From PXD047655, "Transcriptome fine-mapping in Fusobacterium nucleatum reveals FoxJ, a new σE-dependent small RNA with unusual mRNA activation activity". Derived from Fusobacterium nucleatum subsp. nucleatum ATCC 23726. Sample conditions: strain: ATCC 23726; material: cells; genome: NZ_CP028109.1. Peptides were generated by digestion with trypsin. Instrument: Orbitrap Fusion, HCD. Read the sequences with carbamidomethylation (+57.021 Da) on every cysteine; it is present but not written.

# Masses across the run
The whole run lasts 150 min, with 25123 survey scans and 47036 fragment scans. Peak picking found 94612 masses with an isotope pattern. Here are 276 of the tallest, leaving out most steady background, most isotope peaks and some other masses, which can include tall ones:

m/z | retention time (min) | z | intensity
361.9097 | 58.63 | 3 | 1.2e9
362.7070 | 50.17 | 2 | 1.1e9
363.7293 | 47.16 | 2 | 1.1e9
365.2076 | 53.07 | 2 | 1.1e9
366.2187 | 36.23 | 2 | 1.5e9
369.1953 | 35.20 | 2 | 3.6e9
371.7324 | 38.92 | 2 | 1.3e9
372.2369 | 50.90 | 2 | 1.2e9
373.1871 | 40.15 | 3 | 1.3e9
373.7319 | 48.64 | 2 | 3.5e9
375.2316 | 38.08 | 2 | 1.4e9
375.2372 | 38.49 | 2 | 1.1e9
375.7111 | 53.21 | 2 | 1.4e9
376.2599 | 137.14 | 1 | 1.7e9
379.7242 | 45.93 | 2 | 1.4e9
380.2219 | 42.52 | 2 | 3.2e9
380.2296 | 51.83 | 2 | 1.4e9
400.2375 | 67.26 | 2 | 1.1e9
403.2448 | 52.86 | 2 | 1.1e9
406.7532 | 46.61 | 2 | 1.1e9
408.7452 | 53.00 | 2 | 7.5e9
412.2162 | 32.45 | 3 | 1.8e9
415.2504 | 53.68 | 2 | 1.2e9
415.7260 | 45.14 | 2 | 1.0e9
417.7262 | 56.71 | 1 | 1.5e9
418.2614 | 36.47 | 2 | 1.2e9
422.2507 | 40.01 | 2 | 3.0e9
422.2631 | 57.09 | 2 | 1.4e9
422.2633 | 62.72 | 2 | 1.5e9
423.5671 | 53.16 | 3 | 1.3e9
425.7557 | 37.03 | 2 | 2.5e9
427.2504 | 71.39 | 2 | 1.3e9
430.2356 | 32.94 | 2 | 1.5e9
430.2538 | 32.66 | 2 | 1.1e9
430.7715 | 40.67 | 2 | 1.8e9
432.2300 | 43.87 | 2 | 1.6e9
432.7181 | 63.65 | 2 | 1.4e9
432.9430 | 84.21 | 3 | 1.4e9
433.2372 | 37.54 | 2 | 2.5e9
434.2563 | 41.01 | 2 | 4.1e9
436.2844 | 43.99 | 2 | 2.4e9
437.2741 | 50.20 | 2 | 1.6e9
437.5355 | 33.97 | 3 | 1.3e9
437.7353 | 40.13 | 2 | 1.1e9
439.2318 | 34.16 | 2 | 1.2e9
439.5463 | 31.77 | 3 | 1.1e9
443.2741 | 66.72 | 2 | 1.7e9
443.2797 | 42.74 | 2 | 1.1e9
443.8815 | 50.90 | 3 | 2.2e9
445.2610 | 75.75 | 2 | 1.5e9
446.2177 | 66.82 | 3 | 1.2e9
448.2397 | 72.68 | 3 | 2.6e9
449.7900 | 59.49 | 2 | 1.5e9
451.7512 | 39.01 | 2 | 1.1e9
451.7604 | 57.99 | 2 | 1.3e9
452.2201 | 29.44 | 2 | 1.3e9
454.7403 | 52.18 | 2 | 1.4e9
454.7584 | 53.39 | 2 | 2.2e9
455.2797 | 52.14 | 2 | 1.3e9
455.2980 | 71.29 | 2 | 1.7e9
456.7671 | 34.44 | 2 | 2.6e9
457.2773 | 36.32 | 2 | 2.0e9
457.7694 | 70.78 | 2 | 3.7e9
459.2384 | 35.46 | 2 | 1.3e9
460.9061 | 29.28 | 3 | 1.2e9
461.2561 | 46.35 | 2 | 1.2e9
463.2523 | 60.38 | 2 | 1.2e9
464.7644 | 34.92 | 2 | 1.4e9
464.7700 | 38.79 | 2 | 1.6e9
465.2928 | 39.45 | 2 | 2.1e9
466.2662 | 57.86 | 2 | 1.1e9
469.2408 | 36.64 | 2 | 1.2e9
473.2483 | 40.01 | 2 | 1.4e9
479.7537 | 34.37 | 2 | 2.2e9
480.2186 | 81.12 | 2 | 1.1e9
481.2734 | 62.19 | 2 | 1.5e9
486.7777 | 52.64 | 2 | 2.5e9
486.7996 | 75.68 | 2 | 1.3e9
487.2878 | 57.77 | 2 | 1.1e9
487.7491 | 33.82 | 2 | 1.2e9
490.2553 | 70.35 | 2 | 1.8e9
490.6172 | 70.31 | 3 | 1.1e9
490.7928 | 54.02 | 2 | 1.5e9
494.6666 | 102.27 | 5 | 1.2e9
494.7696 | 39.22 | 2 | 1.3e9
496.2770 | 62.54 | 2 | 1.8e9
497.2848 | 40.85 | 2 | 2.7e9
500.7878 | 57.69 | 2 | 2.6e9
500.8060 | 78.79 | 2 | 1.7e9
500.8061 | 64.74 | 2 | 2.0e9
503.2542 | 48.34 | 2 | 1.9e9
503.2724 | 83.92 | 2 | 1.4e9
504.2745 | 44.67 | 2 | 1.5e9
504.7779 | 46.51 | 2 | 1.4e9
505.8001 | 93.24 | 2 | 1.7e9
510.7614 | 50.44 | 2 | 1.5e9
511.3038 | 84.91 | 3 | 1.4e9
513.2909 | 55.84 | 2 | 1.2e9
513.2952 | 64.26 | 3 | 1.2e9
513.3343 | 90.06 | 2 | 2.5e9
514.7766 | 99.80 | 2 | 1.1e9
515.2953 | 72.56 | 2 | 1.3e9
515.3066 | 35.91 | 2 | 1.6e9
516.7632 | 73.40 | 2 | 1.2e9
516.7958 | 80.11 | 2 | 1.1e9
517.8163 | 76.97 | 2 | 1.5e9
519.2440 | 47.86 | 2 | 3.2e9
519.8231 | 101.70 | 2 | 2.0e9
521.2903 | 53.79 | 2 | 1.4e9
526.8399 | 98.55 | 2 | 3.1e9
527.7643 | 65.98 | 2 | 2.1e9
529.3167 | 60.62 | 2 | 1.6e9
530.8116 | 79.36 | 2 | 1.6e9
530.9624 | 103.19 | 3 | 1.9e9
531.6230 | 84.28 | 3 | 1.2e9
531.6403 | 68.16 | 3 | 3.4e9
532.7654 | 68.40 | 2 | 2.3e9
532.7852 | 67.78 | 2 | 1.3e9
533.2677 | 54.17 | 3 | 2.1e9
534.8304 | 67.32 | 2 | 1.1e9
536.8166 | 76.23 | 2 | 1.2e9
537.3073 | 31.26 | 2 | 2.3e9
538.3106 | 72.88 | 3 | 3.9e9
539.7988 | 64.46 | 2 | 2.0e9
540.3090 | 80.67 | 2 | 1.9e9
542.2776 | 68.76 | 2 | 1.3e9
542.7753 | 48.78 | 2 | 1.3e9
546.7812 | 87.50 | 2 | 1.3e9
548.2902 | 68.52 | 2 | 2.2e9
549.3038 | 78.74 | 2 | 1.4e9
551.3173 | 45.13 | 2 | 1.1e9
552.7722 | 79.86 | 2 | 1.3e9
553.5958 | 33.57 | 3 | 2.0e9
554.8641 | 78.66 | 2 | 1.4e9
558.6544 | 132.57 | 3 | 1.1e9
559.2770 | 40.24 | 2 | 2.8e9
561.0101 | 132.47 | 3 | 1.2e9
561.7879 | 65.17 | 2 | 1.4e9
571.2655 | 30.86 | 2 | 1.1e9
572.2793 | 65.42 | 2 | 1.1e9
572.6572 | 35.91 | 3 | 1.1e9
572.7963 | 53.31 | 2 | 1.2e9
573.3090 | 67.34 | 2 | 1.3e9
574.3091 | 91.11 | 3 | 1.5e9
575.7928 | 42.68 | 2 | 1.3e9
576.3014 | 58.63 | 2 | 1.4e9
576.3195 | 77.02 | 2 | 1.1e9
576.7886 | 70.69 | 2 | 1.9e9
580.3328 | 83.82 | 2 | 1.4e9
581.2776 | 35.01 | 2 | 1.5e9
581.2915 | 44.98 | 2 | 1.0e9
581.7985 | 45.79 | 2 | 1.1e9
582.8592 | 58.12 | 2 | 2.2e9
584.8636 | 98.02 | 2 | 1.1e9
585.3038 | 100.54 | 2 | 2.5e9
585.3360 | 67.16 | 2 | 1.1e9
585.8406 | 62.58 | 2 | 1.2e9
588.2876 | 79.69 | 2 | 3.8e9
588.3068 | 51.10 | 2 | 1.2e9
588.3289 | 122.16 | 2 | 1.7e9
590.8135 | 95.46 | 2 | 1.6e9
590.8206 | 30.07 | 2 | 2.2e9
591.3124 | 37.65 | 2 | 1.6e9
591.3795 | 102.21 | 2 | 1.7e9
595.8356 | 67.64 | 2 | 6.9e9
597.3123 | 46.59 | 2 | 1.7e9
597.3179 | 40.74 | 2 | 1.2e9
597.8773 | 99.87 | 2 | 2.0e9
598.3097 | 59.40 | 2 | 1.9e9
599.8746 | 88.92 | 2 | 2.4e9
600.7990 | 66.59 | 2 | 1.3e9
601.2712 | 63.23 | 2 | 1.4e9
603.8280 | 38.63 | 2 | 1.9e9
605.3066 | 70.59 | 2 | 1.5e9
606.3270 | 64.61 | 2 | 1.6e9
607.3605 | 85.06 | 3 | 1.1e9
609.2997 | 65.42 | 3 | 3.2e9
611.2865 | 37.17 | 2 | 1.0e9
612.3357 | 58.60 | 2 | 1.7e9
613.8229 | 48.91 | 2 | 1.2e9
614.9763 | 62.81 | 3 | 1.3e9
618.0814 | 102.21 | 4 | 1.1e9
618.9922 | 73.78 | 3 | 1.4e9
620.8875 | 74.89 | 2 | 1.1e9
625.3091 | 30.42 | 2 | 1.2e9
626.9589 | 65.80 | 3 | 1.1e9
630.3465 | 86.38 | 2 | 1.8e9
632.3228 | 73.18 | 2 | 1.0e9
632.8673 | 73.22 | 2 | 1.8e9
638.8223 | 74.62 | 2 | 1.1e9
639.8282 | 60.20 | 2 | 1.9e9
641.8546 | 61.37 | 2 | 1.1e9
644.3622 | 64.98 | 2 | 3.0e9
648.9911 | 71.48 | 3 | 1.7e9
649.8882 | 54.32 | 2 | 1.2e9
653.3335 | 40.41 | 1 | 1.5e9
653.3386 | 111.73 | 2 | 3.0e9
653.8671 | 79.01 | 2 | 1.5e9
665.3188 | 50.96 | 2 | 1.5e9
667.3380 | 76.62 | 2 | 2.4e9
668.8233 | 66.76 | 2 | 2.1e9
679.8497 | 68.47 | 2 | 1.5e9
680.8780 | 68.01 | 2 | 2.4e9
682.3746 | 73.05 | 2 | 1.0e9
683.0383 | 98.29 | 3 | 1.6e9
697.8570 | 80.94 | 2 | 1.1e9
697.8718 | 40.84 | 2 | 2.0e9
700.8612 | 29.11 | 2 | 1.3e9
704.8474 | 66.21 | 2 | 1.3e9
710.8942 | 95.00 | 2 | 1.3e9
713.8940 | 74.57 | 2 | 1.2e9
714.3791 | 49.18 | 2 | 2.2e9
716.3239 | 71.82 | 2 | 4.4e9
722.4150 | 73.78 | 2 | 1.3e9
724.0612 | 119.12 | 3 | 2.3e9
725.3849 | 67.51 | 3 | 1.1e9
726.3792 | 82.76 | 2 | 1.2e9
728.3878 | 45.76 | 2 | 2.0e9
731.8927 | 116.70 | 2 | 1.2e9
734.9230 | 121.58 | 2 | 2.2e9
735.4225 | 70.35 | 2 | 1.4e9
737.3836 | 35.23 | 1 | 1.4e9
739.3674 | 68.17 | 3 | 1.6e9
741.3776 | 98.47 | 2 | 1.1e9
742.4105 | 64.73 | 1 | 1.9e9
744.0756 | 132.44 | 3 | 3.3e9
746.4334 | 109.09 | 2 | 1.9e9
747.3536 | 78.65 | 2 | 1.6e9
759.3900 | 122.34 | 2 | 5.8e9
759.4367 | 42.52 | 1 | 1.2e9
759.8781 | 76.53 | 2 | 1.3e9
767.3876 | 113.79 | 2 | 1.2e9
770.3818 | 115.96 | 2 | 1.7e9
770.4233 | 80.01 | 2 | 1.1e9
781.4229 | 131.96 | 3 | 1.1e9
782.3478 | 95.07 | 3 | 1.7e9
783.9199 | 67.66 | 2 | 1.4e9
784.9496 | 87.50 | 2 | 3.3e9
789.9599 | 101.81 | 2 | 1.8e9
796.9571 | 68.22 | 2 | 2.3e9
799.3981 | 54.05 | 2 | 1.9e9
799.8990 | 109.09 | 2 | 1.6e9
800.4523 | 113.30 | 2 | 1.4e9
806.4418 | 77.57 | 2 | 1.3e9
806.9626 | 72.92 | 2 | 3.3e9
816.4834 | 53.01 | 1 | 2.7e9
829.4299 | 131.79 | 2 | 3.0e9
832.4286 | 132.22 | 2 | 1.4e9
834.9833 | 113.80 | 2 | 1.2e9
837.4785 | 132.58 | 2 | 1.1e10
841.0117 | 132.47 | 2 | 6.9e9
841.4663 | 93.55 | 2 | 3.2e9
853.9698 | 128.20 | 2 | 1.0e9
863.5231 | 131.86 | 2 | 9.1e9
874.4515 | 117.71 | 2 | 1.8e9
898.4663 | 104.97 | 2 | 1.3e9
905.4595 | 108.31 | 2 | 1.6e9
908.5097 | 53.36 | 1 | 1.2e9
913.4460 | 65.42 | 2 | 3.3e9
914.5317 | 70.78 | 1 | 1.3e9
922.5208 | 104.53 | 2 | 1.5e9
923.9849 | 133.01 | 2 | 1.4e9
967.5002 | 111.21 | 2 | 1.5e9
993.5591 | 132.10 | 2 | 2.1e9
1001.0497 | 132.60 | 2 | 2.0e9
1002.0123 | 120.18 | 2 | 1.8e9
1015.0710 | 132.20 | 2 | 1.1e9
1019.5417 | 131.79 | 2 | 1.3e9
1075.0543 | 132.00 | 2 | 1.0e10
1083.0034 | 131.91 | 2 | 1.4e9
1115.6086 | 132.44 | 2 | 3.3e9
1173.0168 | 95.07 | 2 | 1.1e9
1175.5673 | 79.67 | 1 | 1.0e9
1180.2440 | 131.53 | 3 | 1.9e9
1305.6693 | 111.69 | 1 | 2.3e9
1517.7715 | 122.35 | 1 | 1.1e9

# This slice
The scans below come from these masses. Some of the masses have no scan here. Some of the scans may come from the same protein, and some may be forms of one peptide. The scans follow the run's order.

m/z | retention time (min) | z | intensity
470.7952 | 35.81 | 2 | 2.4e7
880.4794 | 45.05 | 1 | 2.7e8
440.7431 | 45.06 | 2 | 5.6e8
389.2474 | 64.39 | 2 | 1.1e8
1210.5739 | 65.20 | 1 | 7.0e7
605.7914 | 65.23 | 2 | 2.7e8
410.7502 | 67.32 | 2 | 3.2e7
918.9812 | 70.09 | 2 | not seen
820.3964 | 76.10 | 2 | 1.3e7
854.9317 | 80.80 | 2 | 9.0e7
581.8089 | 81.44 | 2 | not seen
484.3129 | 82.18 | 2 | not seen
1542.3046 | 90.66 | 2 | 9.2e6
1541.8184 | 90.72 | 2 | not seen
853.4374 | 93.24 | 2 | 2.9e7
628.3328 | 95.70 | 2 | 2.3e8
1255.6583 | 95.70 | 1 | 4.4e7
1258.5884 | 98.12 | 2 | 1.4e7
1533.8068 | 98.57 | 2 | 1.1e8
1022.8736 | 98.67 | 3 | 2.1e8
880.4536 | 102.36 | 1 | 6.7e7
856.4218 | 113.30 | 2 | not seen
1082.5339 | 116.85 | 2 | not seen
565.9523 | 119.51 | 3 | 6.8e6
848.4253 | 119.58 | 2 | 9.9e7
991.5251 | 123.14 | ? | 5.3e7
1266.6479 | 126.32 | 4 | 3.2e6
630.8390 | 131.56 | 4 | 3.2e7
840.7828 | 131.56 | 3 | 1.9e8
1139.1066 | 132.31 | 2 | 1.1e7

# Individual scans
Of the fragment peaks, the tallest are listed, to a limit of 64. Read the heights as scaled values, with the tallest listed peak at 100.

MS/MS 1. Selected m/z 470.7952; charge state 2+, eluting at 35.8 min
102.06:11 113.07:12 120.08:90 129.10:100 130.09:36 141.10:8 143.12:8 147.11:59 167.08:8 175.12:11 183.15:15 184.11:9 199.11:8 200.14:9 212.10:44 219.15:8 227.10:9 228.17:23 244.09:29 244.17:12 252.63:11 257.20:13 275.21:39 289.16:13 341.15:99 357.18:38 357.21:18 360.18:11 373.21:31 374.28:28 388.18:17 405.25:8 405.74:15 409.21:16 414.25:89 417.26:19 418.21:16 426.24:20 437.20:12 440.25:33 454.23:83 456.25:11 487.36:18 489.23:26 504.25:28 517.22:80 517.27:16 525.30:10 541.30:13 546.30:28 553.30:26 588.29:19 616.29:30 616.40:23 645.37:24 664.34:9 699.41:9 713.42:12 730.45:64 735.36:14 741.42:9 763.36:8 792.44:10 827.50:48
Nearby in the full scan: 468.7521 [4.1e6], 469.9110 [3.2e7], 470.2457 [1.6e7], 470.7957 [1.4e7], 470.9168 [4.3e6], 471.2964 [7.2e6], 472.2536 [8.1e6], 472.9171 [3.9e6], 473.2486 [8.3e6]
Annotation: y1 +K = 147.11, y2 +K = 275.21, y3 +V = 374.28, y4 +I = 487.36, y5 +E = 616.40, y6 +N = 730.45, y7 +P = 827.50, y7(2+) = 414.25, b4 = 454.23, y1-H2O = 129.10, y1-NH3 = 130.09, y2-H2O = 257.20, y6-NH3 = 713.42, y6-NH3(2+) = 357.21, y7-H2O(2+) = 405.25, y7-NH3(2+) = 405.74, b4-NH3 = 437.20, a2 = 183.15, a4 = 426.24, PNE internal = 341.15, NEI internal = 357.18, NEIV internal = 456.25, PNEIV internal = 553.30, immonium E = 102.06
Call: IPNEIVKK
How sure: 99%
Source protein: FMN-binding domain protein (HMPREF0397_1354, D5RDR9)
Probable second peptide in the scan: RCAEVFVENRK, 3+, precursor 469.91. Ions: b3 = 388.18, y3 = 417.26, b4 = 517.22, y4 = 546.30, b5 = 616.29, y5 = 645.37, b6 = 763.36, y6 = 792.44

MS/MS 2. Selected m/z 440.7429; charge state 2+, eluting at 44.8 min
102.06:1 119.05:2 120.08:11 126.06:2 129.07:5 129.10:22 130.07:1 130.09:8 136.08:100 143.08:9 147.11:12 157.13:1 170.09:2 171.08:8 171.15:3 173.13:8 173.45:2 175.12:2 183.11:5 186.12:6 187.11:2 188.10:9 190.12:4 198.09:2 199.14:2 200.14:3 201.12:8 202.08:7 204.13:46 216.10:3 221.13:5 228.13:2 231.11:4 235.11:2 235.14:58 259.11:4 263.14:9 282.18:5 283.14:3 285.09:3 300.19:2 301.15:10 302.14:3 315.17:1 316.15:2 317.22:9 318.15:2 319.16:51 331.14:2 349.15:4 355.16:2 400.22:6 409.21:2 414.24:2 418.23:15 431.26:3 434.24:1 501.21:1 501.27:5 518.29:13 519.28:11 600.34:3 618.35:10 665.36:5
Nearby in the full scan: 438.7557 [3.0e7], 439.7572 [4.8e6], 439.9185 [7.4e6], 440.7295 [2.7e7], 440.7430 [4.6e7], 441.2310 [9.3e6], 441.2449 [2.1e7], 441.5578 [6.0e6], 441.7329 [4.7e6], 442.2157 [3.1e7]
Annotation: y1 +K = 147.11, y2 +G = 204.13, y3 +N(deam) = 319.16, y4 +V = 418.23, y5 +T = 519.28, y6 +V = 618.35, b2 +YV = 263.14, y1-H2O = 129.10, y1-NH3 = 130.09, y2-H2O = 186.12, y2-NH3 = 187.11, y3-H2O = 301.15, y3-NH3 = 302.14, y4-H2O = 400.22, y5-H2O = 501.27, y6-H2O = 600.34, a2 = 235.14, VV-CO internal = 171.15, VT-CO internal = 173.13, VT-H2O internal = 183.11, VV internal = 199.14, VT internal = 201.12, VVT-H2O internal = 282.18, VVT internal = 300.19, TVN(deam) internal = 316.15, immonium Y = 136.08
Call: YVVTVN(deam)GK
How sure: 99%
Source protein: Putative glutaconyl-CoA decarboxylase subunit gamma (HMPREF0397_0762, D5RC27)

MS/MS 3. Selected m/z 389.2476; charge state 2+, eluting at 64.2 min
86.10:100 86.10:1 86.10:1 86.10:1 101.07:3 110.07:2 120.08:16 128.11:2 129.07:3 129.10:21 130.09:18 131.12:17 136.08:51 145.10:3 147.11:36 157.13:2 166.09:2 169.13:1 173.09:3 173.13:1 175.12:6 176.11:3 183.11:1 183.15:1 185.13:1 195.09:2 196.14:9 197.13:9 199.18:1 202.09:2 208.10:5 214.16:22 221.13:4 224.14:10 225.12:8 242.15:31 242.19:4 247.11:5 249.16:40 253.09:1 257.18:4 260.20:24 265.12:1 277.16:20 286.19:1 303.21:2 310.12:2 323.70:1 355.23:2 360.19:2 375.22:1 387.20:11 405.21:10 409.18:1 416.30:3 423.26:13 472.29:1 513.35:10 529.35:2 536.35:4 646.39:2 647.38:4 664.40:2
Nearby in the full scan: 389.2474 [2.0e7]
Annotation: y1 +K = 147.11, y2 +I = 260.20, y3 +Y = 423.26, y4 +L = 536.35, b3 +GLA = 242.15, b4 +L = 355.23, y1-H2O = 129.10, y1-NH3 = 130.09, y2-H2O = 242.19, b3-H2O = 224.14, a3 = 214.16, LA-CO internal = 157.13, LA internal = 185.13, LY-CO internal = 249.16, LY internal = 277.16, immonium L/I = 86.10, immonium Y = 136.08
Call: GLALYIK
How sure: 75%
Other possibilities: LGALYIK 10%
Source protein: Uncharacterized protein (HMPREF3221_00519, A0A133P6R5), if the peptide is right

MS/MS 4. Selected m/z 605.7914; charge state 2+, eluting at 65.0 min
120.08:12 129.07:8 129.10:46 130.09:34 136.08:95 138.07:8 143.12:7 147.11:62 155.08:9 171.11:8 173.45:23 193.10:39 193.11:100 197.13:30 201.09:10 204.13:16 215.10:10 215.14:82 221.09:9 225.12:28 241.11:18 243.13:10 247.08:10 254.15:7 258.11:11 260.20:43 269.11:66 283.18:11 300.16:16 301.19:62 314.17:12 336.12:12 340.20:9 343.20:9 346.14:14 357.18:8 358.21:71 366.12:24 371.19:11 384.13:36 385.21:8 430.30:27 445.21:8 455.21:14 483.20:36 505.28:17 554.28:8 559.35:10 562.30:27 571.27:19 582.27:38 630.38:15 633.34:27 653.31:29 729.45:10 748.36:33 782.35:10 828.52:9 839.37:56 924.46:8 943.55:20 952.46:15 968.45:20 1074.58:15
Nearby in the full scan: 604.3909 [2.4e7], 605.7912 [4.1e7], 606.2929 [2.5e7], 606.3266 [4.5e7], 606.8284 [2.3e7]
Annotation: y1 +K = 147.11, y2 +G = 204.13, y3 +P = 301.19, y4 +G = 358.21, y5 +F = 505.28, y6 +G = 562.30, y7 +A = 633.34, y8 +D = 748.36, y10 +GY = 968.45, b2 +EL = 243.13, b3 +G = 300.16, y1-H2O = 129.10, y1-NH3 = 130.09, y3-H2O = 283.18, y4-H2O = 340.20, b2-H2O = 225.12, b4-H2O = 445.21, a2 = 215.14, GYD internal = 336.12, immonium F = 120.08, immonium Y = 136.08
Call: ELGYDAGFGPGK
How sure: 99%
Source protein: Lysine 5,6-aminomutase beta subunit (FN1862, Q8RHX8)

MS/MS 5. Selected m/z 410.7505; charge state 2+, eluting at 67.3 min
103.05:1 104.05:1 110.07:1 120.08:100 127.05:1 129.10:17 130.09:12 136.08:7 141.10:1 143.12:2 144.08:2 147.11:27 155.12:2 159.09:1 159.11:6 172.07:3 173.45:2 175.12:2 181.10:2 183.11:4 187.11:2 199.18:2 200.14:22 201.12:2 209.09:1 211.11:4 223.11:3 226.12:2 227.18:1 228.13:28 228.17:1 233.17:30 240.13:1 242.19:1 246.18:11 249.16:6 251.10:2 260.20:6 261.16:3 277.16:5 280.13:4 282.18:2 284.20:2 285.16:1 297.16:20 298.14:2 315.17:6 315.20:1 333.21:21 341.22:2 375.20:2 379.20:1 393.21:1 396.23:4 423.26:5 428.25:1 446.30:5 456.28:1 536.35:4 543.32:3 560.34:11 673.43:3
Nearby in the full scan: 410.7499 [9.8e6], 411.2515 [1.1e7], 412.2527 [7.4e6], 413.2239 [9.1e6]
Annotation: y1 +K = 147.11, y2 +V = 246.18, y3 +S = 333.21, y4 +I = 446.30, y5 +N = 560.34, y6 +I = 673.43, b2 +FI = 261.16, b3 +N = 375.20, y1-H2O = 129.10, y1-NH3 = 130.09, y2-H2O = 228.17, y3-H2O = 315.20, y5-NH3 = 543.32, a2 = 233.17, SV-CO internal = 159.11, IS-H2O internal = 183.11, SV internal = 187.11, IN-CO internal = 200.14, IS internal = 201.12, IN internal = 228.13, NIS-H2O internal = 297.16, NIS internal = 315.17, INI internal = 341.22, INIS internal = 428.25, immonium F = 120.08
Call: FINISVK
How sure: 99%
Source protein: FMN-binding domain protein (HMPREF0397_1354, D5RDR9)

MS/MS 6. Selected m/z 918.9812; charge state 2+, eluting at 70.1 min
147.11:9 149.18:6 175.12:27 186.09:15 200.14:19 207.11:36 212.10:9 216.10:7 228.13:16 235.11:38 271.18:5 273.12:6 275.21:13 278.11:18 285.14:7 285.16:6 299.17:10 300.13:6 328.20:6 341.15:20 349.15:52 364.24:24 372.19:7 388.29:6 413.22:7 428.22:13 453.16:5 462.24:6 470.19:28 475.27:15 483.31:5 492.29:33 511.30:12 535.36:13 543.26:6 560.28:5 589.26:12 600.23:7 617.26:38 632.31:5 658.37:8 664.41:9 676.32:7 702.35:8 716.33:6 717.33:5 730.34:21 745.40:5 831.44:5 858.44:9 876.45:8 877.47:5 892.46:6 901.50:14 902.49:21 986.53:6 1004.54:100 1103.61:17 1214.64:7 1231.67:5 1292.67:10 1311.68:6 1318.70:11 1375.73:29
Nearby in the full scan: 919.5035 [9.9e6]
Annotation: y1 +K = 147.11, y2 +K = 275.21, y3 +I = 388.29, y4 +F = 535.36, y5 +E = 664.41, y8 +PNE = 1004.54, y9 +V = 1103.61, y10 +Q = 1231.67, y11 +S = 1318.70, y12 +G = 1375.73, b2 +AY = 235.11, b3 +N = 349.15, b4 +L = 462.24, y8-H2O = 986.53, y10-NH3 = 1214.64, b6-NH3 = 589.26, b7-H2O = 716.33, b7-NH3 = 717.33, a2 = 207.11, NL-CO internal = 200.14, PN internal = 212.10, SQ internal = 216.10, NL internal = 228.13, GSQ internal = 273.12, YN internal = 278.11, NLG internal = 285.16, PNE internal = 341.15, NLGS internal = 372.19, PNEE internal = 470.19, PNEEF internal = 617.26, PNEEFI internal = 730.34
Call: AYNLGSQVPNEEFIKK
How sure: 99%
Source protein: Lysine 5,6-aminomutase beta subunit (FN1862, Q8RHX8)

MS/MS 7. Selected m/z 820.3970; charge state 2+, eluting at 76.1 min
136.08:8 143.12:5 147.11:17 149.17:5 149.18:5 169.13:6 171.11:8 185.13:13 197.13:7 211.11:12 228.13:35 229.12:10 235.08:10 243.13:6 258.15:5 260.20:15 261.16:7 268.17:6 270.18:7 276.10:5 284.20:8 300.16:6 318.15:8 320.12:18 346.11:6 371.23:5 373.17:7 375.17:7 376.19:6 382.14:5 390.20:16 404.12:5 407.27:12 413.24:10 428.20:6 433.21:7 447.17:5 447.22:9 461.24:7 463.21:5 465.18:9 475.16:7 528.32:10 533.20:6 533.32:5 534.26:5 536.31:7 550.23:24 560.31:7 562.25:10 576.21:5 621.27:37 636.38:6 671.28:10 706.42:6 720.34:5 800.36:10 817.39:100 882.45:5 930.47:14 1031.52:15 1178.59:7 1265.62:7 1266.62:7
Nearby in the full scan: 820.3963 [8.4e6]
Annotation: y1 +K = 147.11, y3 +NE = 390.20, y4 +C = 550.23, y5 +A = 621.27, y6 +V = 720.34, y7 +P = 817.39, y8 +L = 930.47, y9 +T = 1031.52, y10 +F = 1178.59, y11 +S = 1265.62, b2 +VQ = 228.13, b3 +M(ox) = 375.17, y2-H2O = 258.15, y3-NH3 = 373.17, y4-NH3 = 533.20, y7-NH3 = 800.36, b2-NH3 = 211.11, VA-CO internal = 143.12, PV-CO internal = 169.13, VA internal = 171.11, PV internal = 197.13, M(ox)S internal = 235.08, PVA internal = 268.17, QM(ox) internal = 276.10, M(ox)SF internal = 382.14, CNE internal = 404.12, PVAC internal = 428.20, ACNE internal = 475.16, PVACNE internal = 671.28, y11 iso1 = 1266.62
Call: VQM(ox)SFTLPVACNEK
How sure: 99%
Source protein: Lysine 5,6-aminomutase beta subunit (FN1862, Q8RHX8)

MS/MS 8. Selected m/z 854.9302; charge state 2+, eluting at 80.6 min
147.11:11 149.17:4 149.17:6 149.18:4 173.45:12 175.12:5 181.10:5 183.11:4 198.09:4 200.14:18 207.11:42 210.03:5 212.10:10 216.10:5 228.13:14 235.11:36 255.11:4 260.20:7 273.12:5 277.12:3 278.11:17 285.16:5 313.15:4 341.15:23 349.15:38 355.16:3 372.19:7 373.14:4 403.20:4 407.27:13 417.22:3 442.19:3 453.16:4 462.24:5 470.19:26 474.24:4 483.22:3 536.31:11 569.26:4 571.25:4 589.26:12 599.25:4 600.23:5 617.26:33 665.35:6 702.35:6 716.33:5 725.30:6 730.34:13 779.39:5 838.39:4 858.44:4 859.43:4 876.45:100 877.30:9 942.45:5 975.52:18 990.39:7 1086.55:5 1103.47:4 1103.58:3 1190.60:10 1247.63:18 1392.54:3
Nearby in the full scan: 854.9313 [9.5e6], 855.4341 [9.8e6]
Relative to scan 6, this peptide measures about 128.10 Da lighter. Recurring here: scan 6's b2, b3, b4 and y1. Shifted by that mass: that scan's y3 to 260.20 (y2 here), y4 to 407.27 (y3 here), y5 to 536.31 (y4 here), y8 to 876.45 (y7 here), y9 to 975.52 (y8 here).
Annotation: y1 +K = 147.11, y2 +I = 260.20, y3 +F = 407.27, y4 +E = 536.31, y5 +E = 665.35, y6 +N = 779.39, y7 +P = 876.45, y8 +V = 975.52, y9 +Q = 1103.58, y10 +S = 1190.60, y11 +G = 1247.63, b2 +AY = 235.11, b3 +N = 349.15, b4 +L = 462.24, y7-H2O = 858.44, y7-NH3 = 859.43, y9-NH3 = 1086.55, b6-NH3 = 589.26, b7-H2O = 716.33, a2 = 207.11, SQ-H2O internal = 198.09, NL-CO internal = 200.14, PN internal = 212.10, SQ internal = 216.10, NL internal = 228.13, GSQ-H2O internal = 255.11, GSQ internal = 273.12, EF internal = 277.12, YN internal = 278.11, NLG internal = 285.16, PNE internal = 341.15, NLGS internal = 372.19, NEE internal = 373.14, PNEE internal = 470.19, PNEEF internal = 617.26, PNEEFI internal = 730.34
Call: AYNLGSQVPNEEFIK
How sure: 99%
Source protein: Lysine 5,6-aminomutase beta subunit (FN1862, Q8RHX8)

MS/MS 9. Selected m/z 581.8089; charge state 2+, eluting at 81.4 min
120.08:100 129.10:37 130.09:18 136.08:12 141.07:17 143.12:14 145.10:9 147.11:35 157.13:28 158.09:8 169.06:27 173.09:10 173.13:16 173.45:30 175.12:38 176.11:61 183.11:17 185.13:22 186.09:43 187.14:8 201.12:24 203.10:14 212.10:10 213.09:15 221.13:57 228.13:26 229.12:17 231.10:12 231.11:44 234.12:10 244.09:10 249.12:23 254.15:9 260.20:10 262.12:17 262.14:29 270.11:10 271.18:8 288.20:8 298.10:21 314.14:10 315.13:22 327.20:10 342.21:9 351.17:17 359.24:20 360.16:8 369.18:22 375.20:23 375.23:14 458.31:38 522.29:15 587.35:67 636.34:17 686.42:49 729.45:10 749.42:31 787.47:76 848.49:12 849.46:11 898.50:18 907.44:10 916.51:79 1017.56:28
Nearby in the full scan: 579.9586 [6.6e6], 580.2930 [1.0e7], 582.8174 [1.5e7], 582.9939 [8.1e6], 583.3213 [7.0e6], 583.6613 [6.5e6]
Annotation: y1 +K = 147.11, y2 +D = 262.14, y3 +I = 375.23, y4 +F = 522.29, y5 +N = 636.34, y6 +I = 749.42, y7 +V = 848.49, b2 +AN = 186.09, b3 +E = 315.13, y1-H2O = 129.10, y1-NH3 = 130.09, b2-NH3 = 169.06, b3-NH3 = 298.10, a2 = 158.09, VIN internal = 327.20, INF internal = 375.20, immonium F = 120.08
Call: ANEVINFIDK
How sure: 99%
Source protein: FMN-binding domain protein (HMPREF0397_1354, D5RDR9)

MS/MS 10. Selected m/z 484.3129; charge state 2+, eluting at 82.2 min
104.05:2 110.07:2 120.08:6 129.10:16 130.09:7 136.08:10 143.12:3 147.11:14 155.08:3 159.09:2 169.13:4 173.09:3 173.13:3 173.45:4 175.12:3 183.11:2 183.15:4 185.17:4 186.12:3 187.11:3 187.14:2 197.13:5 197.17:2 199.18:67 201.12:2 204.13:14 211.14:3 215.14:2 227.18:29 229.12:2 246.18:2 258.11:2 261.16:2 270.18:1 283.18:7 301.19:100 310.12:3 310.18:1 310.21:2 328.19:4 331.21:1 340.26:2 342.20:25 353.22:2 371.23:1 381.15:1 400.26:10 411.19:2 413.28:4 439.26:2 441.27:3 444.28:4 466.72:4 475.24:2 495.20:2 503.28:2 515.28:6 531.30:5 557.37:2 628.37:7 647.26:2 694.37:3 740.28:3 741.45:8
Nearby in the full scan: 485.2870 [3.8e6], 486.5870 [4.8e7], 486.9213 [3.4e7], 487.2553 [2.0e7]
Annotation: y1 +K = 147.11, y2 +G = 204.13, y3 +P = 301.19, y4 +V = 400.26, y5 +D = 515.28, y6 +I = 628.37, y7 +L = 741.45, y7(2+) = 371.23, b2 +II = 227.18, b3 +L = 340.26, y1-H2O = 129.10, y1-NH3 = 130.09, y2-H2O = 186.12, y2-NH3 = 187.11, y3-H2O = 283.18, a2 = 199.18, PG internal = 155.08, VP-CO internal = 169.13, VP internal = 197.13, ID-CO internal = 201.12, ID internal = 229.12, IDV internal = 328.19, LID internal = 342.20, LIDV internal = 441.27
Call: IILIDVPGK
How sure: 99%
Source protein: FMN-binding domain protein (HMPREF0397_1354, D5RDR9)

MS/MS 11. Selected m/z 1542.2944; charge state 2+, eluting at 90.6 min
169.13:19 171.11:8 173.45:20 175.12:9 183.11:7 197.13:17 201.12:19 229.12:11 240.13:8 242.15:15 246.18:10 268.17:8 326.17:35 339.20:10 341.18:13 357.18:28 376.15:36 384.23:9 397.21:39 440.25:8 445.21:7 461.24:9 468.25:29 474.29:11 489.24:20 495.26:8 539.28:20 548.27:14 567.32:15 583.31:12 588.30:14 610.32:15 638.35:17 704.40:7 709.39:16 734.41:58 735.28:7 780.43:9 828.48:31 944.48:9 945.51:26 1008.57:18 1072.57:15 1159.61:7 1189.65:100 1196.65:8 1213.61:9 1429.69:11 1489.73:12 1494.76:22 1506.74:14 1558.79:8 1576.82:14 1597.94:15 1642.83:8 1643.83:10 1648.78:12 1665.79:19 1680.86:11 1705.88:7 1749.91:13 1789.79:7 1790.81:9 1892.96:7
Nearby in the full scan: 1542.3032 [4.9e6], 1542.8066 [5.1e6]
Annotation: y2 +VK = 246.18, y4 +LD = 474.29, y8 = 828.48, y10 +PM(ox) = 1072.57, y11 +S = 1159.61, b2 +VA = 171.11, b3 +A = 242.15, b7 = 638.35, b8 +A = 709.39, b9 +A = 780.43, y10-CH4SO = 1008.57, y12-CH4SO = 1196.65
Call: VAAAPVEAAPAATATTGGTTITSPM(ox)PGSILDVK as its M+1 isotope
How sure: 90%
Source protein: Putative glutaconyl-CoA decarboxylase subunit gamma (HMPREF0397_0762, D5RC27)

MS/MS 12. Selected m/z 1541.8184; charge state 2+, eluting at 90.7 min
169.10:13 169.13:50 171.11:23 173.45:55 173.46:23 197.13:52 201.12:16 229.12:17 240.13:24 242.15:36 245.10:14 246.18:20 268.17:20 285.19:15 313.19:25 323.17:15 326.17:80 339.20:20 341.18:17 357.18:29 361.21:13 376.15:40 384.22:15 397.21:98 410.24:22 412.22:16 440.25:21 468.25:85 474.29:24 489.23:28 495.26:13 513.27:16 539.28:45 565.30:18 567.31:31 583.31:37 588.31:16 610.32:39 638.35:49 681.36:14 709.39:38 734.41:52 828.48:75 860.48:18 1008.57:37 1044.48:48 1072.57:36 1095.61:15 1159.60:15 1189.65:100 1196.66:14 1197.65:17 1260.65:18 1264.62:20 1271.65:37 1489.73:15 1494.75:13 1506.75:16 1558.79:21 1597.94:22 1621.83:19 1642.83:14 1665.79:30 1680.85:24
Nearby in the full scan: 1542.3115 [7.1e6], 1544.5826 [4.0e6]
Annotation: y2 +VK = 246.18, y3 +D = 361.21, y4 +L = 474.29, y8 = 828.48, y10 +PM(ox) = 1072.57, y11 +S = 1159.60, y12 +T = 1260.65, b2 +VA = 171.11, b3 +A = 242.15, b4 +A = 313.19, b5 +P = 410.24, b7 +VE = 638.35, b8 +A = 709.39, y10-CH4SO = 1008.57, y11-CH4SO = 1095.61, y12-CH4SO = 1196.66, a4 = 285.19, AAP internal = 240.13, APV internal = 268.17, PVE internal = 326.17, AAPV internal = 339.20, PAAT internal = 341.18, APVE internal = 397.21, PAATA internal = 412.22, PVEAA internal = 468.25, PAATAT internal = 513.27, PVEAAP internal = 565.30, PGSILD internal = 583.31
Call: VAAAPVEAAPAATATTGGTTITSPM(ox)PGSILDVK
How sure: 90%
Source protein: Putative glutaconyl-CoA decarboxylase subunit gamma (HMPREF0397_0762, D5RC27)

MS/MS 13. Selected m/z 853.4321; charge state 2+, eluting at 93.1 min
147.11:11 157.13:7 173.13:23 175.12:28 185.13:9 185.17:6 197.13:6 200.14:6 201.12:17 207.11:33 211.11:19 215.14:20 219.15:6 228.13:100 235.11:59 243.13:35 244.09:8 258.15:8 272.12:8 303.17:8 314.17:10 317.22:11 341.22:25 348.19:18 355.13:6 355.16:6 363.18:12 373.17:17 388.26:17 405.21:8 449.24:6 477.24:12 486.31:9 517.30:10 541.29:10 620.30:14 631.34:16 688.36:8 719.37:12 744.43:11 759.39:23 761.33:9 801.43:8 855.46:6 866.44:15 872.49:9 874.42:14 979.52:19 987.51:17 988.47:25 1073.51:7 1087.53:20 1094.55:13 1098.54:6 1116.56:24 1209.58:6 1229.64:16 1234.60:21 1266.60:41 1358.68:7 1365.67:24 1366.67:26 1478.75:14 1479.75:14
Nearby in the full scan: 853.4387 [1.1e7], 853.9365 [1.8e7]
Annotation: y1 +K = 147.11, y3 +GI = 317.22, y4 +A = 388.26, y5 +E = 517.30, y6 +N = 631.34, y7 +L = 744.43, y8 +Q = 872.49, y9 +D = 987.51, y10 +E = 1116.56, y11 +I = 1229.64, y12 +E = 1358.68, b2 +YA = 235.11, b3 +L = 348.19, b4 +E = 477.24, b6 +IE = 719.37, y8-NH3 = 855.46, y10-H2O = 1098.54, a2 = 207.11, a4 = 449.24, ALE internal = 314.17
Call: YALEIEDQLNEAGIK
How sure: 90%
Source protein: FMN-binding domain protein (HMPREF0397_1354, D5RDR9)

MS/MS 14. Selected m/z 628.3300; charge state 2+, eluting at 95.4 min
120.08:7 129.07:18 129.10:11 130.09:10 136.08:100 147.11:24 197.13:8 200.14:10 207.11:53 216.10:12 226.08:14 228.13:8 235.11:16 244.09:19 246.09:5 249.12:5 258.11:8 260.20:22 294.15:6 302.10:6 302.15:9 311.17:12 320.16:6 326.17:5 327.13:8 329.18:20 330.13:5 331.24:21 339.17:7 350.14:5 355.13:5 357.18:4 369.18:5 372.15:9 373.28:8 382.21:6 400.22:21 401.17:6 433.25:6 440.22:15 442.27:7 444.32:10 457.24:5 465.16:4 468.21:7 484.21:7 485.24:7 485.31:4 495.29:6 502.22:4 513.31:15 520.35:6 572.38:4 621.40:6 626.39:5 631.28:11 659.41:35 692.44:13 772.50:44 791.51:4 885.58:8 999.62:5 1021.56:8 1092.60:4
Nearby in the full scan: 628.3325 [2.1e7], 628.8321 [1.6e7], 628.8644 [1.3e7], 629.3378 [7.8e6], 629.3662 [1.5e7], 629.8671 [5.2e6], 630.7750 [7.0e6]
Annotation: y1 +K = 147.11, y2 +L = 260.20, y3 +I = 373.28, y4 +F = 520.35, y5 +T = 621.40, y6 +A = 692.44, y7 +V = 791.51, y9 +DD = 1021.56, y10 +A = 1092.60, b2 +YA = 235.11, b3 +D = 350.14, b4 +D = 465.16, y1-H2O = 129.10, y1-NH3 = 130.09, a2 = 207.11, ADD internal = 302.10, ATF-H2O internal = 302.15, ATF internal = 320.16, DDV internal = 330.13, ADDV internal = 401.17, ATFI internal = 433.25, immonium F = 120.08, immonium Y = 136.08
Call: YADDVATFILK
How sure: 99%
Source protein: Lysine 5,6-aminomutase beta subunit (FN1862, Q8RHX8)

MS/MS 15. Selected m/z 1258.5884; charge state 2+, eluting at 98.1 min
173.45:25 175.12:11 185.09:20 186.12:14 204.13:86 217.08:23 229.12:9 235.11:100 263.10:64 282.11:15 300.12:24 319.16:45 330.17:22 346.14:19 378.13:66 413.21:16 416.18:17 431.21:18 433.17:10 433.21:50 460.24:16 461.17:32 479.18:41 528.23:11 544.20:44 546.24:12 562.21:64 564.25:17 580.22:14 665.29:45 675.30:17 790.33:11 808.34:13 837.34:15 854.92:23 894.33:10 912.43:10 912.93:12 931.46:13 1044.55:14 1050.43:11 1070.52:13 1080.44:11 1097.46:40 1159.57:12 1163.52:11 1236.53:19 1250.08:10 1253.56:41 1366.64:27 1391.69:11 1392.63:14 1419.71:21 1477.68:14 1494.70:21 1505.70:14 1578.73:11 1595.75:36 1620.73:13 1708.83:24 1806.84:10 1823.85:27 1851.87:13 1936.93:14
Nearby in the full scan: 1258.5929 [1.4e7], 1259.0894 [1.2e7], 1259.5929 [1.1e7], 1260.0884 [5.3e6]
Annotation: y2 +GK = 204.13, y3 +D = 319.16, y4 +N = 433.21, y5 +M = 564.25, y6 +T = 665.29, y8 +GD = 837.34, y10 +PY = 1097.46, y11 +R = 1253.56, y12 +I = 1366.64, y13 +Q = 1494.70, y14 +T = 1595.75, y15 +L = 1708.83, y15(2+) = 854.92, y16 +D = 1823.85, y16(2+) = 912.43, y17 +L = 1936.93, b2 +DF = 263.10, b3 +D = 378.13, b4 +T = 479.18, b5 +T = 580.22, b7 +LD = 808.34, b12 = 1419.71, b16 = 1851.87, y2-H2O = 186.12, y4-NH3 = 416.18, y5-H2O = 546.24, y10-NH3 = 1080.44, y11-NH3 = 1236.53, y13-NH3 = 1477.68, y14-NH3 = 1578.73, y16-NH3 = 1806.84, b4-H2O = 461.17, b5-H2O = 562.21, b6-H2O = 675.30, b7-H2O = 790.33, a2 = 235.11, prec-NH3(2+) = 1250.08, DT internal = 217.08, LD internal = 229.12, TLD internal = 330.17, DTTL internal = 431.21, PYGD internal = 433.17, y16(2+) iso1 = 912.93
Call: DFDTTLDLTQIRPYGDTMNDGK
How sure: 99%
Source protein: Lysine 5,6-aminomutase beta subunit (FN1862, Q8RHX8)

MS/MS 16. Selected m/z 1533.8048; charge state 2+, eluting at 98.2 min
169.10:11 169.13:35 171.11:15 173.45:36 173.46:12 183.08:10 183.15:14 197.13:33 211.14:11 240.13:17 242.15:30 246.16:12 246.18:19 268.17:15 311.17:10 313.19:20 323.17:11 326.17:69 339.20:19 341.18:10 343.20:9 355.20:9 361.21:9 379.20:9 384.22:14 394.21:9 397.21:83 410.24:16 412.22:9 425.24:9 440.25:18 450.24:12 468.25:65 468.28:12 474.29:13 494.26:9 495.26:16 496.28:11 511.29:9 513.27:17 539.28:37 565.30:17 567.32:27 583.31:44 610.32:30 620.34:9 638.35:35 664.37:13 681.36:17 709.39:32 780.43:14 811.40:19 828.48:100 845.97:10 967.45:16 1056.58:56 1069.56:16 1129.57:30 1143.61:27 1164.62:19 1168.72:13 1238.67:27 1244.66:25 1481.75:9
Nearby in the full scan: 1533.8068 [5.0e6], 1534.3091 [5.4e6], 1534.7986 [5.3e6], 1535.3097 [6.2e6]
Compared with scan 12, this peptide measures about 16.03 Da lighter. The peaks in common include scan 12's b4, b5, b7, b8, y2, y3, y4 and y8.
Annotation: y2 +VK = 246.18, y3 +D = 361.21, y4 +L = 474.29, y8 = 828.48, y10 +PM = 1056.58, y11 +S = 1143.61, y12 +T = 1244.66, b2 +VA = 171.11, b3 +A = 242.15, b4 +A = 313.19, b5 +P = 410.24, b7 +VE = 638.35, b8 +A = 709.39, b9 +A = 780.43, y3-H2O = 343.20, b7-H2O = 620.34, AAP internal = 240.13, APV internal = 268.17, AAAP internal = 311.17, PVE internal = 326.17, AAPV internal = 339.20, PAAT internal = 341.18, PGSI internal = 355.20, APVE internal = 397.21, PAATA internal = 412.22, PVEAA internal = 468.25, PGSIL internal = 468.28, PAATAT internal = 513.27, PVEAAP internal = 565.30, PGSILD internal = 583.31
Call: VAAAPVEAAPAATATTGGTTITSPMPGSILDVK
How sure: 90%
Source protein: Putative glutaconyl-CoA decarboxylase subunit gamma (HMPREF0397_0762, D5RC27)

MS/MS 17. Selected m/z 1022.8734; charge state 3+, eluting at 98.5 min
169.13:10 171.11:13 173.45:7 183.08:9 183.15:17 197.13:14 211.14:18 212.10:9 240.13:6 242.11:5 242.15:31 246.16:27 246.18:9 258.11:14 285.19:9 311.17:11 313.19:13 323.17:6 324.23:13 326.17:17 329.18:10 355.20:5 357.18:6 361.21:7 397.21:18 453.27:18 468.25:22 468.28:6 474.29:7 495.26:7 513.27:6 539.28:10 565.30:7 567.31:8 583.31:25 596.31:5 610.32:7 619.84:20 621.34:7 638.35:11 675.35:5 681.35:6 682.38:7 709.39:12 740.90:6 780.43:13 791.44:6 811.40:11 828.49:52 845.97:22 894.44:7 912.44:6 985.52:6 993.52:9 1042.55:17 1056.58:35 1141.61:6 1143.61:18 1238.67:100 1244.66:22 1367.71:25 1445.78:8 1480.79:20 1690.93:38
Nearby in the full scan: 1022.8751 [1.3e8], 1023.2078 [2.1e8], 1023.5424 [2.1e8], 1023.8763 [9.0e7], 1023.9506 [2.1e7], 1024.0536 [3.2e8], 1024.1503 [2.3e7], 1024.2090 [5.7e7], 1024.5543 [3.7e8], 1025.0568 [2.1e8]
Same neutral mass as scan 16, in a different charge state and at about the same time. Recurring here: that scan's b9, y2, y3, y4, y8, y10, y11 and y12.
Annotation: y2 +VK = 246.18, y3 +D = 361.21, y4 +L = 474.29, y8 = 828.49, y10 +PM = 1056.58, y11 +S = 1143.61, y12 +T = 1244.66, b2 +VA = 171.11, b3 +A = 242.15, b4 +A = 313.19, b7 +PVE = 638.35, b8 +A = 709.39, b9 +A = 780.43, a4 = 285.19, AAP internal = 240.13, PGS internal = 242.11, AAAP internal = 311.17, PVE internal = 326.17, PGSI internal = 355.20, APVE internal = 397.21, PVEAA internal = 468.25, PGSIL internal = 468.28, PAATAT internal = 513.27, PVEAAP internal = 565.30, PGSILD internal = 583.31
Call: VAAAPVEAAPAATATTGGTTITSPMPGSILDVK
How sure: 90%
Source protein: Putative glutaconyl-CoA decarboxylase subunit gamma (HMPREF0397_0762, D5RC27)

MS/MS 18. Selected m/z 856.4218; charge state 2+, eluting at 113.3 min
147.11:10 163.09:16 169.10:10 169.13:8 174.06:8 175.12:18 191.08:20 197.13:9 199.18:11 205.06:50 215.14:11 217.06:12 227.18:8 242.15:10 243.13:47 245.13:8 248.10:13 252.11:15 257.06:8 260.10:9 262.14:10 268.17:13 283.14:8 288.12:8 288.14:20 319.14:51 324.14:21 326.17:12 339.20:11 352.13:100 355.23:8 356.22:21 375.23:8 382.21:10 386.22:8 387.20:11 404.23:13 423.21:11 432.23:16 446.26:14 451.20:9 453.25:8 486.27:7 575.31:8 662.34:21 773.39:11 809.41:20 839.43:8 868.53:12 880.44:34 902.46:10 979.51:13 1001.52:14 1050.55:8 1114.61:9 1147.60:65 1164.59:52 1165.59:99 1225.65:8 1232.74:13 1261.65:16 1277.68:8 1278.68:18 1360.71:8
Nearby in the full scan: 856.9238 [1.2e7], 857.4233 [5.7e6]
Annotation: y1 +K = 147.11, y2 +D = 262.14, y3 +L = 375.23, y4 +A = 446.26, y5 +E = 575.31, y6 +S = 662.34, y7 +F = 809.41, y8 +A = 880.44, y9 +V = 979.51, y10 +A = 1050.55, y11 +P = 1147.60, y12 +N = 1261.65, y13 +V = 1360.71, b2 +M(ox)G = 205.06, b3 +F = 352.13, b4 +V = 451.20, b3-CH4SO = 288.14, b4-CH4SO = 387.20, a3 = 324.14, a4 = 423.21, AVA internal = 242.15, PAV internal = 268.17, NPA internal = 283.14, SEA internal = 288.12, PAVA internal = 339.20, VNPA internal = 382.21, PAVAF internal = 486.27
Call: M(ox)GFVNPAVAFSEALDK
How sure: 99%
Source protein: Lysine 5,6-aminomutase beta subunit (FN1862, Q8RHX8)

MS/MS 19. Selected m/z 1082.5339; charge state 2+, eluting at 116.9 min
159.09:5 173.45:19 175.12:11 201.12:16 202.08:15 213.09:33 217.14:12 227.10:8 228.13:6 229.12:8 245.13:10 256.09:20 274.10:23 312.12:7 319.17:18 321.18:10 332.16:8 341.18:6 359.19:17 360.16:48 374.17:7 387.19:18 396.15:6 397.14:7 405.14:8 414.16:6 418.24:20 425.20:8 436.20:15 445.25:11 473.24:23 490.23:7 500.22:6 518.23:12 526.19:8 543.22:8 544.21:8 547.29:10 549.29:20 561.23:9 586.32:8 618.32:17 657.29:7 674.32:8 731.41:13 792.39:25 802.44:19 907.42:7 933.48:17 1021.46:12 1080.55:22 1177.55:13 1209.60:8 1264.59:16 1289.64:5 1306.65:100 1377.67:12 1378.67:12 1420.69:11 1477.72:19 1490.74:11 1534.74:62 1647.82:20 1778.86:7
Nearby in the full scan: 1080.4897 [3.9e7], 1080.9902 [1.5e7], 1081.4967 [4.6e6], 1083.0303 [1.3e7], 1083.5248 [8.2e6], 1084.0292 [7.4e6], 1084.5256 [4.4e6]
Annotation: y3 +SSK = 321.18, y4 +D = 436.20, y5 +L = 549.29, y7 +GW = 792.39, y8 +D = 907.42, y9 +N = 1021.46, y11 +GV = 1177.55, y12 +S = 1264.59, y13 +L = 1377.67, y14 +I = 1490.74, b2 +SN = 202.08, b4 +PD = 414.16, b5 +F = 561.23, b6 +I = 674.32, b4-H2O = 396.15, b4-NH3 = 397.14, b5-H2O = 543.22, b5-NH3 = 544.21, b6-NH3 = 657.29, PDF internal = 360.16, PDFI internal = 473.24, PDFII internal = 586.32, immonium W = 159.09, y13 iso1 = 1378.67
Call: SNPDFIILSGVNDGWLDSSK
How sure: 99%
Source protein: FMN-binding domain protein (HMPREF0397_1354, D5RDR9)
Probable second peptide in the scan: GTDIMLGGNPEFMALAEVGSR, 2+, precursor 1083.03. Ions: y1 = 175.12, b3 = 274.10, y3 = 319.17, b4 = 387.19, y4 = 418.24, b5 = 518.23, y5 = 547.29, y6 = 618.32, y7 = 731.41, y8 = 802.44, y9 = 933.48, y10 = 1080.55, y11 = 1209.60, y12 = 1306.65, y13 = 1420.69, y14 = 1477.72, y15 = 1534.74, y16 = 1647.82, y17 = 1778.86

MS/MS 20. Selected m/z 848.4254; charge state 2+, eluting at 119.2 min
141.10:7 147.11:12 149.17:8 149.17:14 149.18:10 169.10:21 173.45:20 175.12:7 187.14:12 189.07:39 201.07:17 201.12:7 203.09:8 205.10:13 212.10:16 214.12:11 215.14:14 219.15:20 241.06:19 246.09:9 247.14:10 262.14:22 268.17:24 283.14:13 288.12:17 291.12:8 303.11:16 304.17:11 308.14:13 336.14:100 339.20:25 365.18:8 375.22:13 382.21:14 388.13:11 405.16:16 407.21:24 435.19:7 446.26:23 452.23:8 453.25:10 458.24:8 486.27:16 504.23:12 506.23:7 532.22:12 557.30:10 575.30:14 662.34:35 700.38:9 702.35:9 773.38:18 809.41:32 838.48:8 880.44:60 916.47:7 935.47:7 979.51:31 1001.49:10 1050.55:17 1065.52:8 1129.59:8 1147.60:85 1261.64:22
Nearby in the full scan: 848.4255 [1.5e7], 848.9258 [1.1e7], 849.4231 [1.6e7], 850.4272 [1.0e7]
Compared with scan 18, this peptide measures about 15.99 Da lighter. The peaks in common include scan 18's y5, y6, y7, y8, y9, y10, y11 and y12. Shifted by that mass: that scan's b2 to 189.07, b3 to 336.14.
Annotation: y1 +K = 147.11, y2 +D = 262.14, y3 +L = 375.22, y4 +A = 446.26, y5 +E = 575.30, y6 +S = 662.34, y7 +F = 809.41, y8 +A = 880.44, y9 +V = 979.51, y10 +A = 1050.55, y11 +P = 1147.60, y12 +N = 1261.64, b2 +MG = 189.07, b3 +F = 336.14, y11-H2O = 1129.59, b5-NH3 = 532.22, a3 = 308.14, PA-CO internal = 141.10, PA internal = 169.10, GF internal = 205.10, NP internal = 212.10, VN internal = 214.12, FV-CO internal = 219.15, FV internal = 247.14, PAV internal = 268.17, NPA internal = 283.14, SEA internal = 288.12, GFV internal = 304.17, PAVA internal = 339.20, VNPA internal = 382.21, AFSE internal = 435.19, PAVAF internal = 486.27
Call: MGFVNPAVAFSEALDK
How sure: 99%
Source protein: Lysine 5,6-aminomutase beta subunit (FN1862, Q8RHX8)

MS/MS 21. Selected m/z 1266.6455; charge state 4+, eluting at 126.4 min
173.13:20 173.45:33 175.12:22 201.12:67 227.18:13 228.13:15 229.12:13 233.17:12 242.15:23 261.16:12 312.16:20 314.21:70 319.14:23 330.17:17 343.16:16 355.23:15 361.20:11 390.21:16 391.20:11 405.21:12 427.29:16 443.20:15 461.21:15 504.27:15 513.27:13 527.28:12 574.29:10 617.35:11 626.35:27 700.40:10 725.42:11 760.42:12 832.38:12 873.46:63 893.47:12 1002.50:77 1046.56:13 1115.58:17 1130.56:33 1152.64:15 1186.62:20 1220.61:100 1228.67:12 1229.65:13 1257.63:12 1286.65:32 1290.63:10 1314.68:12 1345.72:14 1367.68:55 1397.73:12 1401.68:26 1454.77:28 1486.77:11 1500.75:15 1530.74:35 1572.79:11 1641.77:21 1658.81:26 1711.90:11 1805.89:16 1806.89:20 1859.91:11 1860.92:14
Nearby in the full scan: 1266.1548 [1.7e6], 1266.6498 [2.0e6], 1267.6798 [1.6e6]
Annotation: none
Call: no confident match

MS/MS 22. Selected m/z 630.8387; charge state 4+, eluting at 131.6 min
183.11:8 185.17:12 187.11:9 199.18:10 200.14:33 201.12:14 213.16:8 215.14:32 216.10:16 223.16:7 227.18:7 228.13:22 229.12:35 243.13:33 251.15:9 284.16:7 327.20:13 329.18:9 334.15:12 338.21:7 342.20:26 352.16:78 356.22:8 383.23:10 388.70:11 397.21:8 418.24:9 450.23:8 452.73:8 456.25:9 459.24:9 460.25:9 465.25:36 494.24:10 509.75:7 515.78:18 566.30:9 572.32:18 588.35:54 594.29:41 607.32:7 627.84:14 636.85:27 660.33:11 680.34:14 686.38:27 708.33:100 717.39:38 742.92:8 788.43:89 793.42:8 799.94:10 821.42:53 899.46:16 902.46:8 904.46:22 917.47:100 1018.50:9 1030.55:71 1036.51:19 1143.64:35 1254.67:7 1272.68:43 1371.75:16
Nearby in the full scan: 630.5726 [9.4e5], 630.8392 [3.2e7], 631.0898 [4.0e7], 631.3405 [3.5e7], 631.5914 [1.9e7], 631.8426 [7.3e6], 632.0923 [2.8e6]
Annotation: y3 +RDK = 418.24, y5 +GL = 588.35, y6 +E = 717.39, y7 +A = 788.43, y8 +E = 917.47, y8(2+) = 459.24, y9 +L = 1030.55, y9(2+) = 515.78, y10 +L = 1143.64, y10(2+) = 572.32, y11 +E = 1272.68, y11(2+) = 636.85, y12 +V = 1371.75, y12(2+) = 686.38, y13(2+) +L = 742.92, y14(2+) +N = 799.94, b3 +DVH = 352.16, b4 +I = 465.25, b5 +E = 594.29, b6 +N = 708.33, b7 +L = 821.42, b9 +TN = 1036.51, y8-H2O = 899.46, y8-H2O(2+) = 450.23, y11-H2O = 1254.67, y11-H2O(2+) = 627.84, b3-H2O = 334.15, b8-H2O = 904.46, b8-H2O(2+) = 452.73, b9-H2O = 1018.50, b9-H2O(2+) = 509.75, b10-H2O(2+) = 566.30, a2 = 187.11, a6 = 680.34, a7 = 793.42, LV-CO internal = 185.17, LL-CO internal = 199.18, NL-CO internal = 200.14, VE-CO internal = 201.12, LV internal = 213.16, LT internal = 215.14, TN internal = 216.10, HI-CO internal = 223.16, LL internal = 227.18, NL internal = 228.13, VE internal = 229.12, IE internal = 243.13, HI internal = 251.15, NLV internal = 327.20, NLT internal = 329.18, ELL-H2O internal = 338.21, LVE internal = 342.20, ELL internal = 356.22, NLVE internal = 456.25, HIEN internal = 494.24
Call: DVHIENLTNLVELLEAEGLRDK
How sure: 99%
Source protein: Lysine 5,6-aminomutase beta subunit (FN1862, Q8RHX8)

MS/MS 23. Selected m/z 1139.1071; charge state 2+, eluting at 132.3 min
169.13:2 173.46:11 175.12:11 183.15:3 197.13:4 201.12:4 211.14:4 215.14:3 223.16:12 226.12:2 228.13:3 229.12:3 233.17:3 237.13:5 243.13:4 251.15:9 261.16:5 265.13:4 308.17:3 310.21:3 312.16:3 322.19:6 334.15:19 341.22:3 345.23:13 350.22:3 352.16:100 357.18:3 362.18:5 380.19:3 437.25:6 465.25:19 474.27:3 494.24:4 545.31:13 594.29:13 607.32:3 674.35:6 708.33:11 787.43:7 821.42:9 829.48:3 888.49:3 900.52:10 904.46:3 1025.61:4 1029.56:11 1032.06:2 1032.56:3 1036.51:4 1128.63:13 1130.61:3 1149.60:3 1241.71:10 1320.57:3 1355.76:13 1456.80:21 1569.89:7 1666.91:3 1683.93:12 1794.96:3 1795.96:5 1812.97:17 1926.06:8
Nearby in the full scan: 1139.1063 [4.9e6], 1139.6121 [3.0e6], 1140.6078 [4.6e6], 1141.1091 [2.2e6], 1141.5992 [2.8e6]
Relative to scan 22, the neutral mass is about 243.13 Da lighter. Shared peaks include that scan's b3, b4, b5, b6, b7 and b9. Moved by the same mass: scan 22's y3 to 175.12 (y1 here), y5 to 345.23 (y3 here), y6 to 474.27 (y4 here), y7 to 545.31 (y5 here), y8 to 674.35 (y6 here).
Annotation: y1 +R = 175.12, y3 +GL = 345.23, y4 +E = 474.27, y5 +A = 545.31, y6 +E = 674.35, y7 +L = 787.43, y8 +L = 900.52, y9 +E = 1029.56, y10 +V = 1128.63, y11 +L = 1241.71, y12 +N = 1355.76, y13 +T = 1456.80, y14 +L = 1569.89, y15 +N = 1683.93, y16 +E = 1812.97, y17 +I = 1926.06, y18(2+) +H = 1032.06, b3 +DVH = 352.16, b4 +I = 465.25, b5 +E = 594.29, b6 +N = 708.33, b7 +L = 821.42, b9 +TN = 1036.51, b10 +L = 1149.60, y15-NH3 = 1666.91, y16-H2O = 1794.96, y16-NH3 = 1795.96, b3-H2O = 334.15, b8-H2O = 904.46, a4 = 437.25, LT-H2O internal = 197.13, VE-CO internal = 201.12, LT internal = 215.14, HI-CO internal = 223.16, NL internal = 228.13, VE internal = 229.12, VH internal = 237.13, IE internal = 243.13, HI internal = 251.15, VHI internal = 350.22, IEN internal = 357.18, HIE-H2O internal = 362.18, HIE internal = 380.19, HIEN internal = 494.24, y18(2+) iso1 = 1032.56
Call: DVHIENLTNLVELLEAEGLR
How sure: 99%
Source protein: Lysine 5,6-aminomutase beta subunit (FN1862, Q8RHX8)

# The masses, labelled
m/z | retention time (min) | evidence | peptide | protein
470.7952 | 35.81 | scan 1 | IPNEIVKK | FMN-binding domain protein (D5RDR9)
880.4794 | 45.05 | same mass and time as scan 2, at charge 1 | YVVTVN(deam)GK | Putative glutaconyl-CoA decarboxylase subunit gamma (D5RC27)
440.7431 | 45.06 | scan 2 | YVVTVN(deam)GK | Putative glutaconyl-CoA decarboxylase subunit gamma (D5RC27)
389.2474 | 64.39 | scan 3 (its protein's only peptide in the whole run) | GLALYIK (uncertain) | Uncharacterized protein (A0A133P6R5), if the peptide is right (rests on one peptide)
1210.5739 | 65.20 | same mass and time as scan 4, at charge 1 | ELGYDAGFGPGK | FN1862
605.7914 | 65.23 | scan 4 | ELGYDAGFGPGK | FN1862
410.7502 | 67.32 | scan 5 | FINISVK | FMN-binding domain protein (D5RDR9)
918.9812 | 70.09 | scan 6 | AYNLGSQVPNEEFIKK | FN1862
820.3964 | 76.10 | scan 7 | VQM(ox)SFTLPVACNEK | FN1862
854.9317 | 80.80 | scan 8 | AYNLGSQVPNEEFIK | FN1862
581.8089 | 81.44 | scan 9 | ANEVINFIDK | FMN-binding domain protein (D5RDR9)
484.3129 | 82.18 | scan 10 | IILIDVPGK | FMN-binding domain protein (D5RDR9)
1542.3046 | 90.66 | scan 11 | VAAAPVEAAPAATATTGGTTITSPM(ox)PGSILDVK as its M+1 isotope | Putative glutaconyl-CoA decarboxylase subunit gamma (D5RC27)
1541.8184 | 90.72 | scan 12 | VAAAPVEAAPAATATTGGTTITSPM(ox)PGSILDVK | Putative glutaconyl-CoA decarboxylase subunit gamma (D5RC27)
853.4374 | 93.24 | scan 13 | YALEIEDQLNEAGIK | FMN-binding domain protein (D5RDR9)
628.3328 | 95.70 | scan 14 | YADDVATFILK | FN1862
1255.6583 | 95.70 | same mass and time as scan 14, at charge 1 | YADDVATFILK | FN1862
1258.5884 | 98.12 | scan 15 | DFDTTLDLTQIRPYGDTMNDGK | FN1862
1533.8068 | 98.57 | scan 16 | VAAAPVEAAPAATATTGGTTITSPMPGSILDVK | Putative glutaconyl-CoA decarboxylase subunit gamma (D5RC27)
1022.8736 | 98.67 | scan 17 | VAAAPVEAAPAATATTGGTTITSPMPGSILDVK | Putative glutaconyl-CoA decarboxylase subunit gamma (D5RC27)
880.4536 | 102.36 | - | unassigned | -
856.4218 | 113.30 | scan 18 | M(ox)GFVNPAVAFSEALDK | FN1862
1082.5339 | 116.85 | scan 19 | SNPDFIILSGVNDGWLDSSK | FMN-binding domain protein (D5RDR9)
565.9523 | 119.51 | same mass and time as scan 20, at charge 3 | MGFVNPAVAFSEALDK | FN1862
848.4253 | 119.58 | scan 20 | MGFVNPAVAFSEALDK | FN1862
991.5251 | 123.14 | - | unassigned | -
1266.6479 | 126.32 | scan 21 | unassigned | -
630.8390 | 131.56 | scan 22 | DVHIENLTNLVELLEAEGLRDK | FN1862
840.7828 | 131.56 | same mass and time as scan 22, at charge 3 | DVHIENLTNLVELLEAEGLRDK | FN1862
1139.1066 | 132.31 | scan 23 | DVHIENLTNLVELLEAEGLR | FN1862

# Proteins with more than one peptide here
- Scans 1, 5, 9, 10, 13 and 19: 6 peptides of FMN-binding domain protein (HMPREF0397_1354, D5RDR9). These scans cover residues 57-63, 79-86, 258-281, 304-313 and 391-410 of its 506 residues.
- Scans 2, 11, 12, 16 and 17: 2 peptides of Putative glutaconyl-CoA decarboxylase subunit gamma (HMPREF0397_0762, D5RC27). These scans cover residues 3-10 and 48-80 of its 134 residues.
- Scans 4, 6, 7, 8, 14, 15, 18, 20, 22 and 23: 9 peptides of Lysine 5,6-aminomutase beta subunit (FN1862, Q8RHX8). These scans cover residues 12-47, 59-74, 160-175, 194-215 and 232-254 of its 263 residues.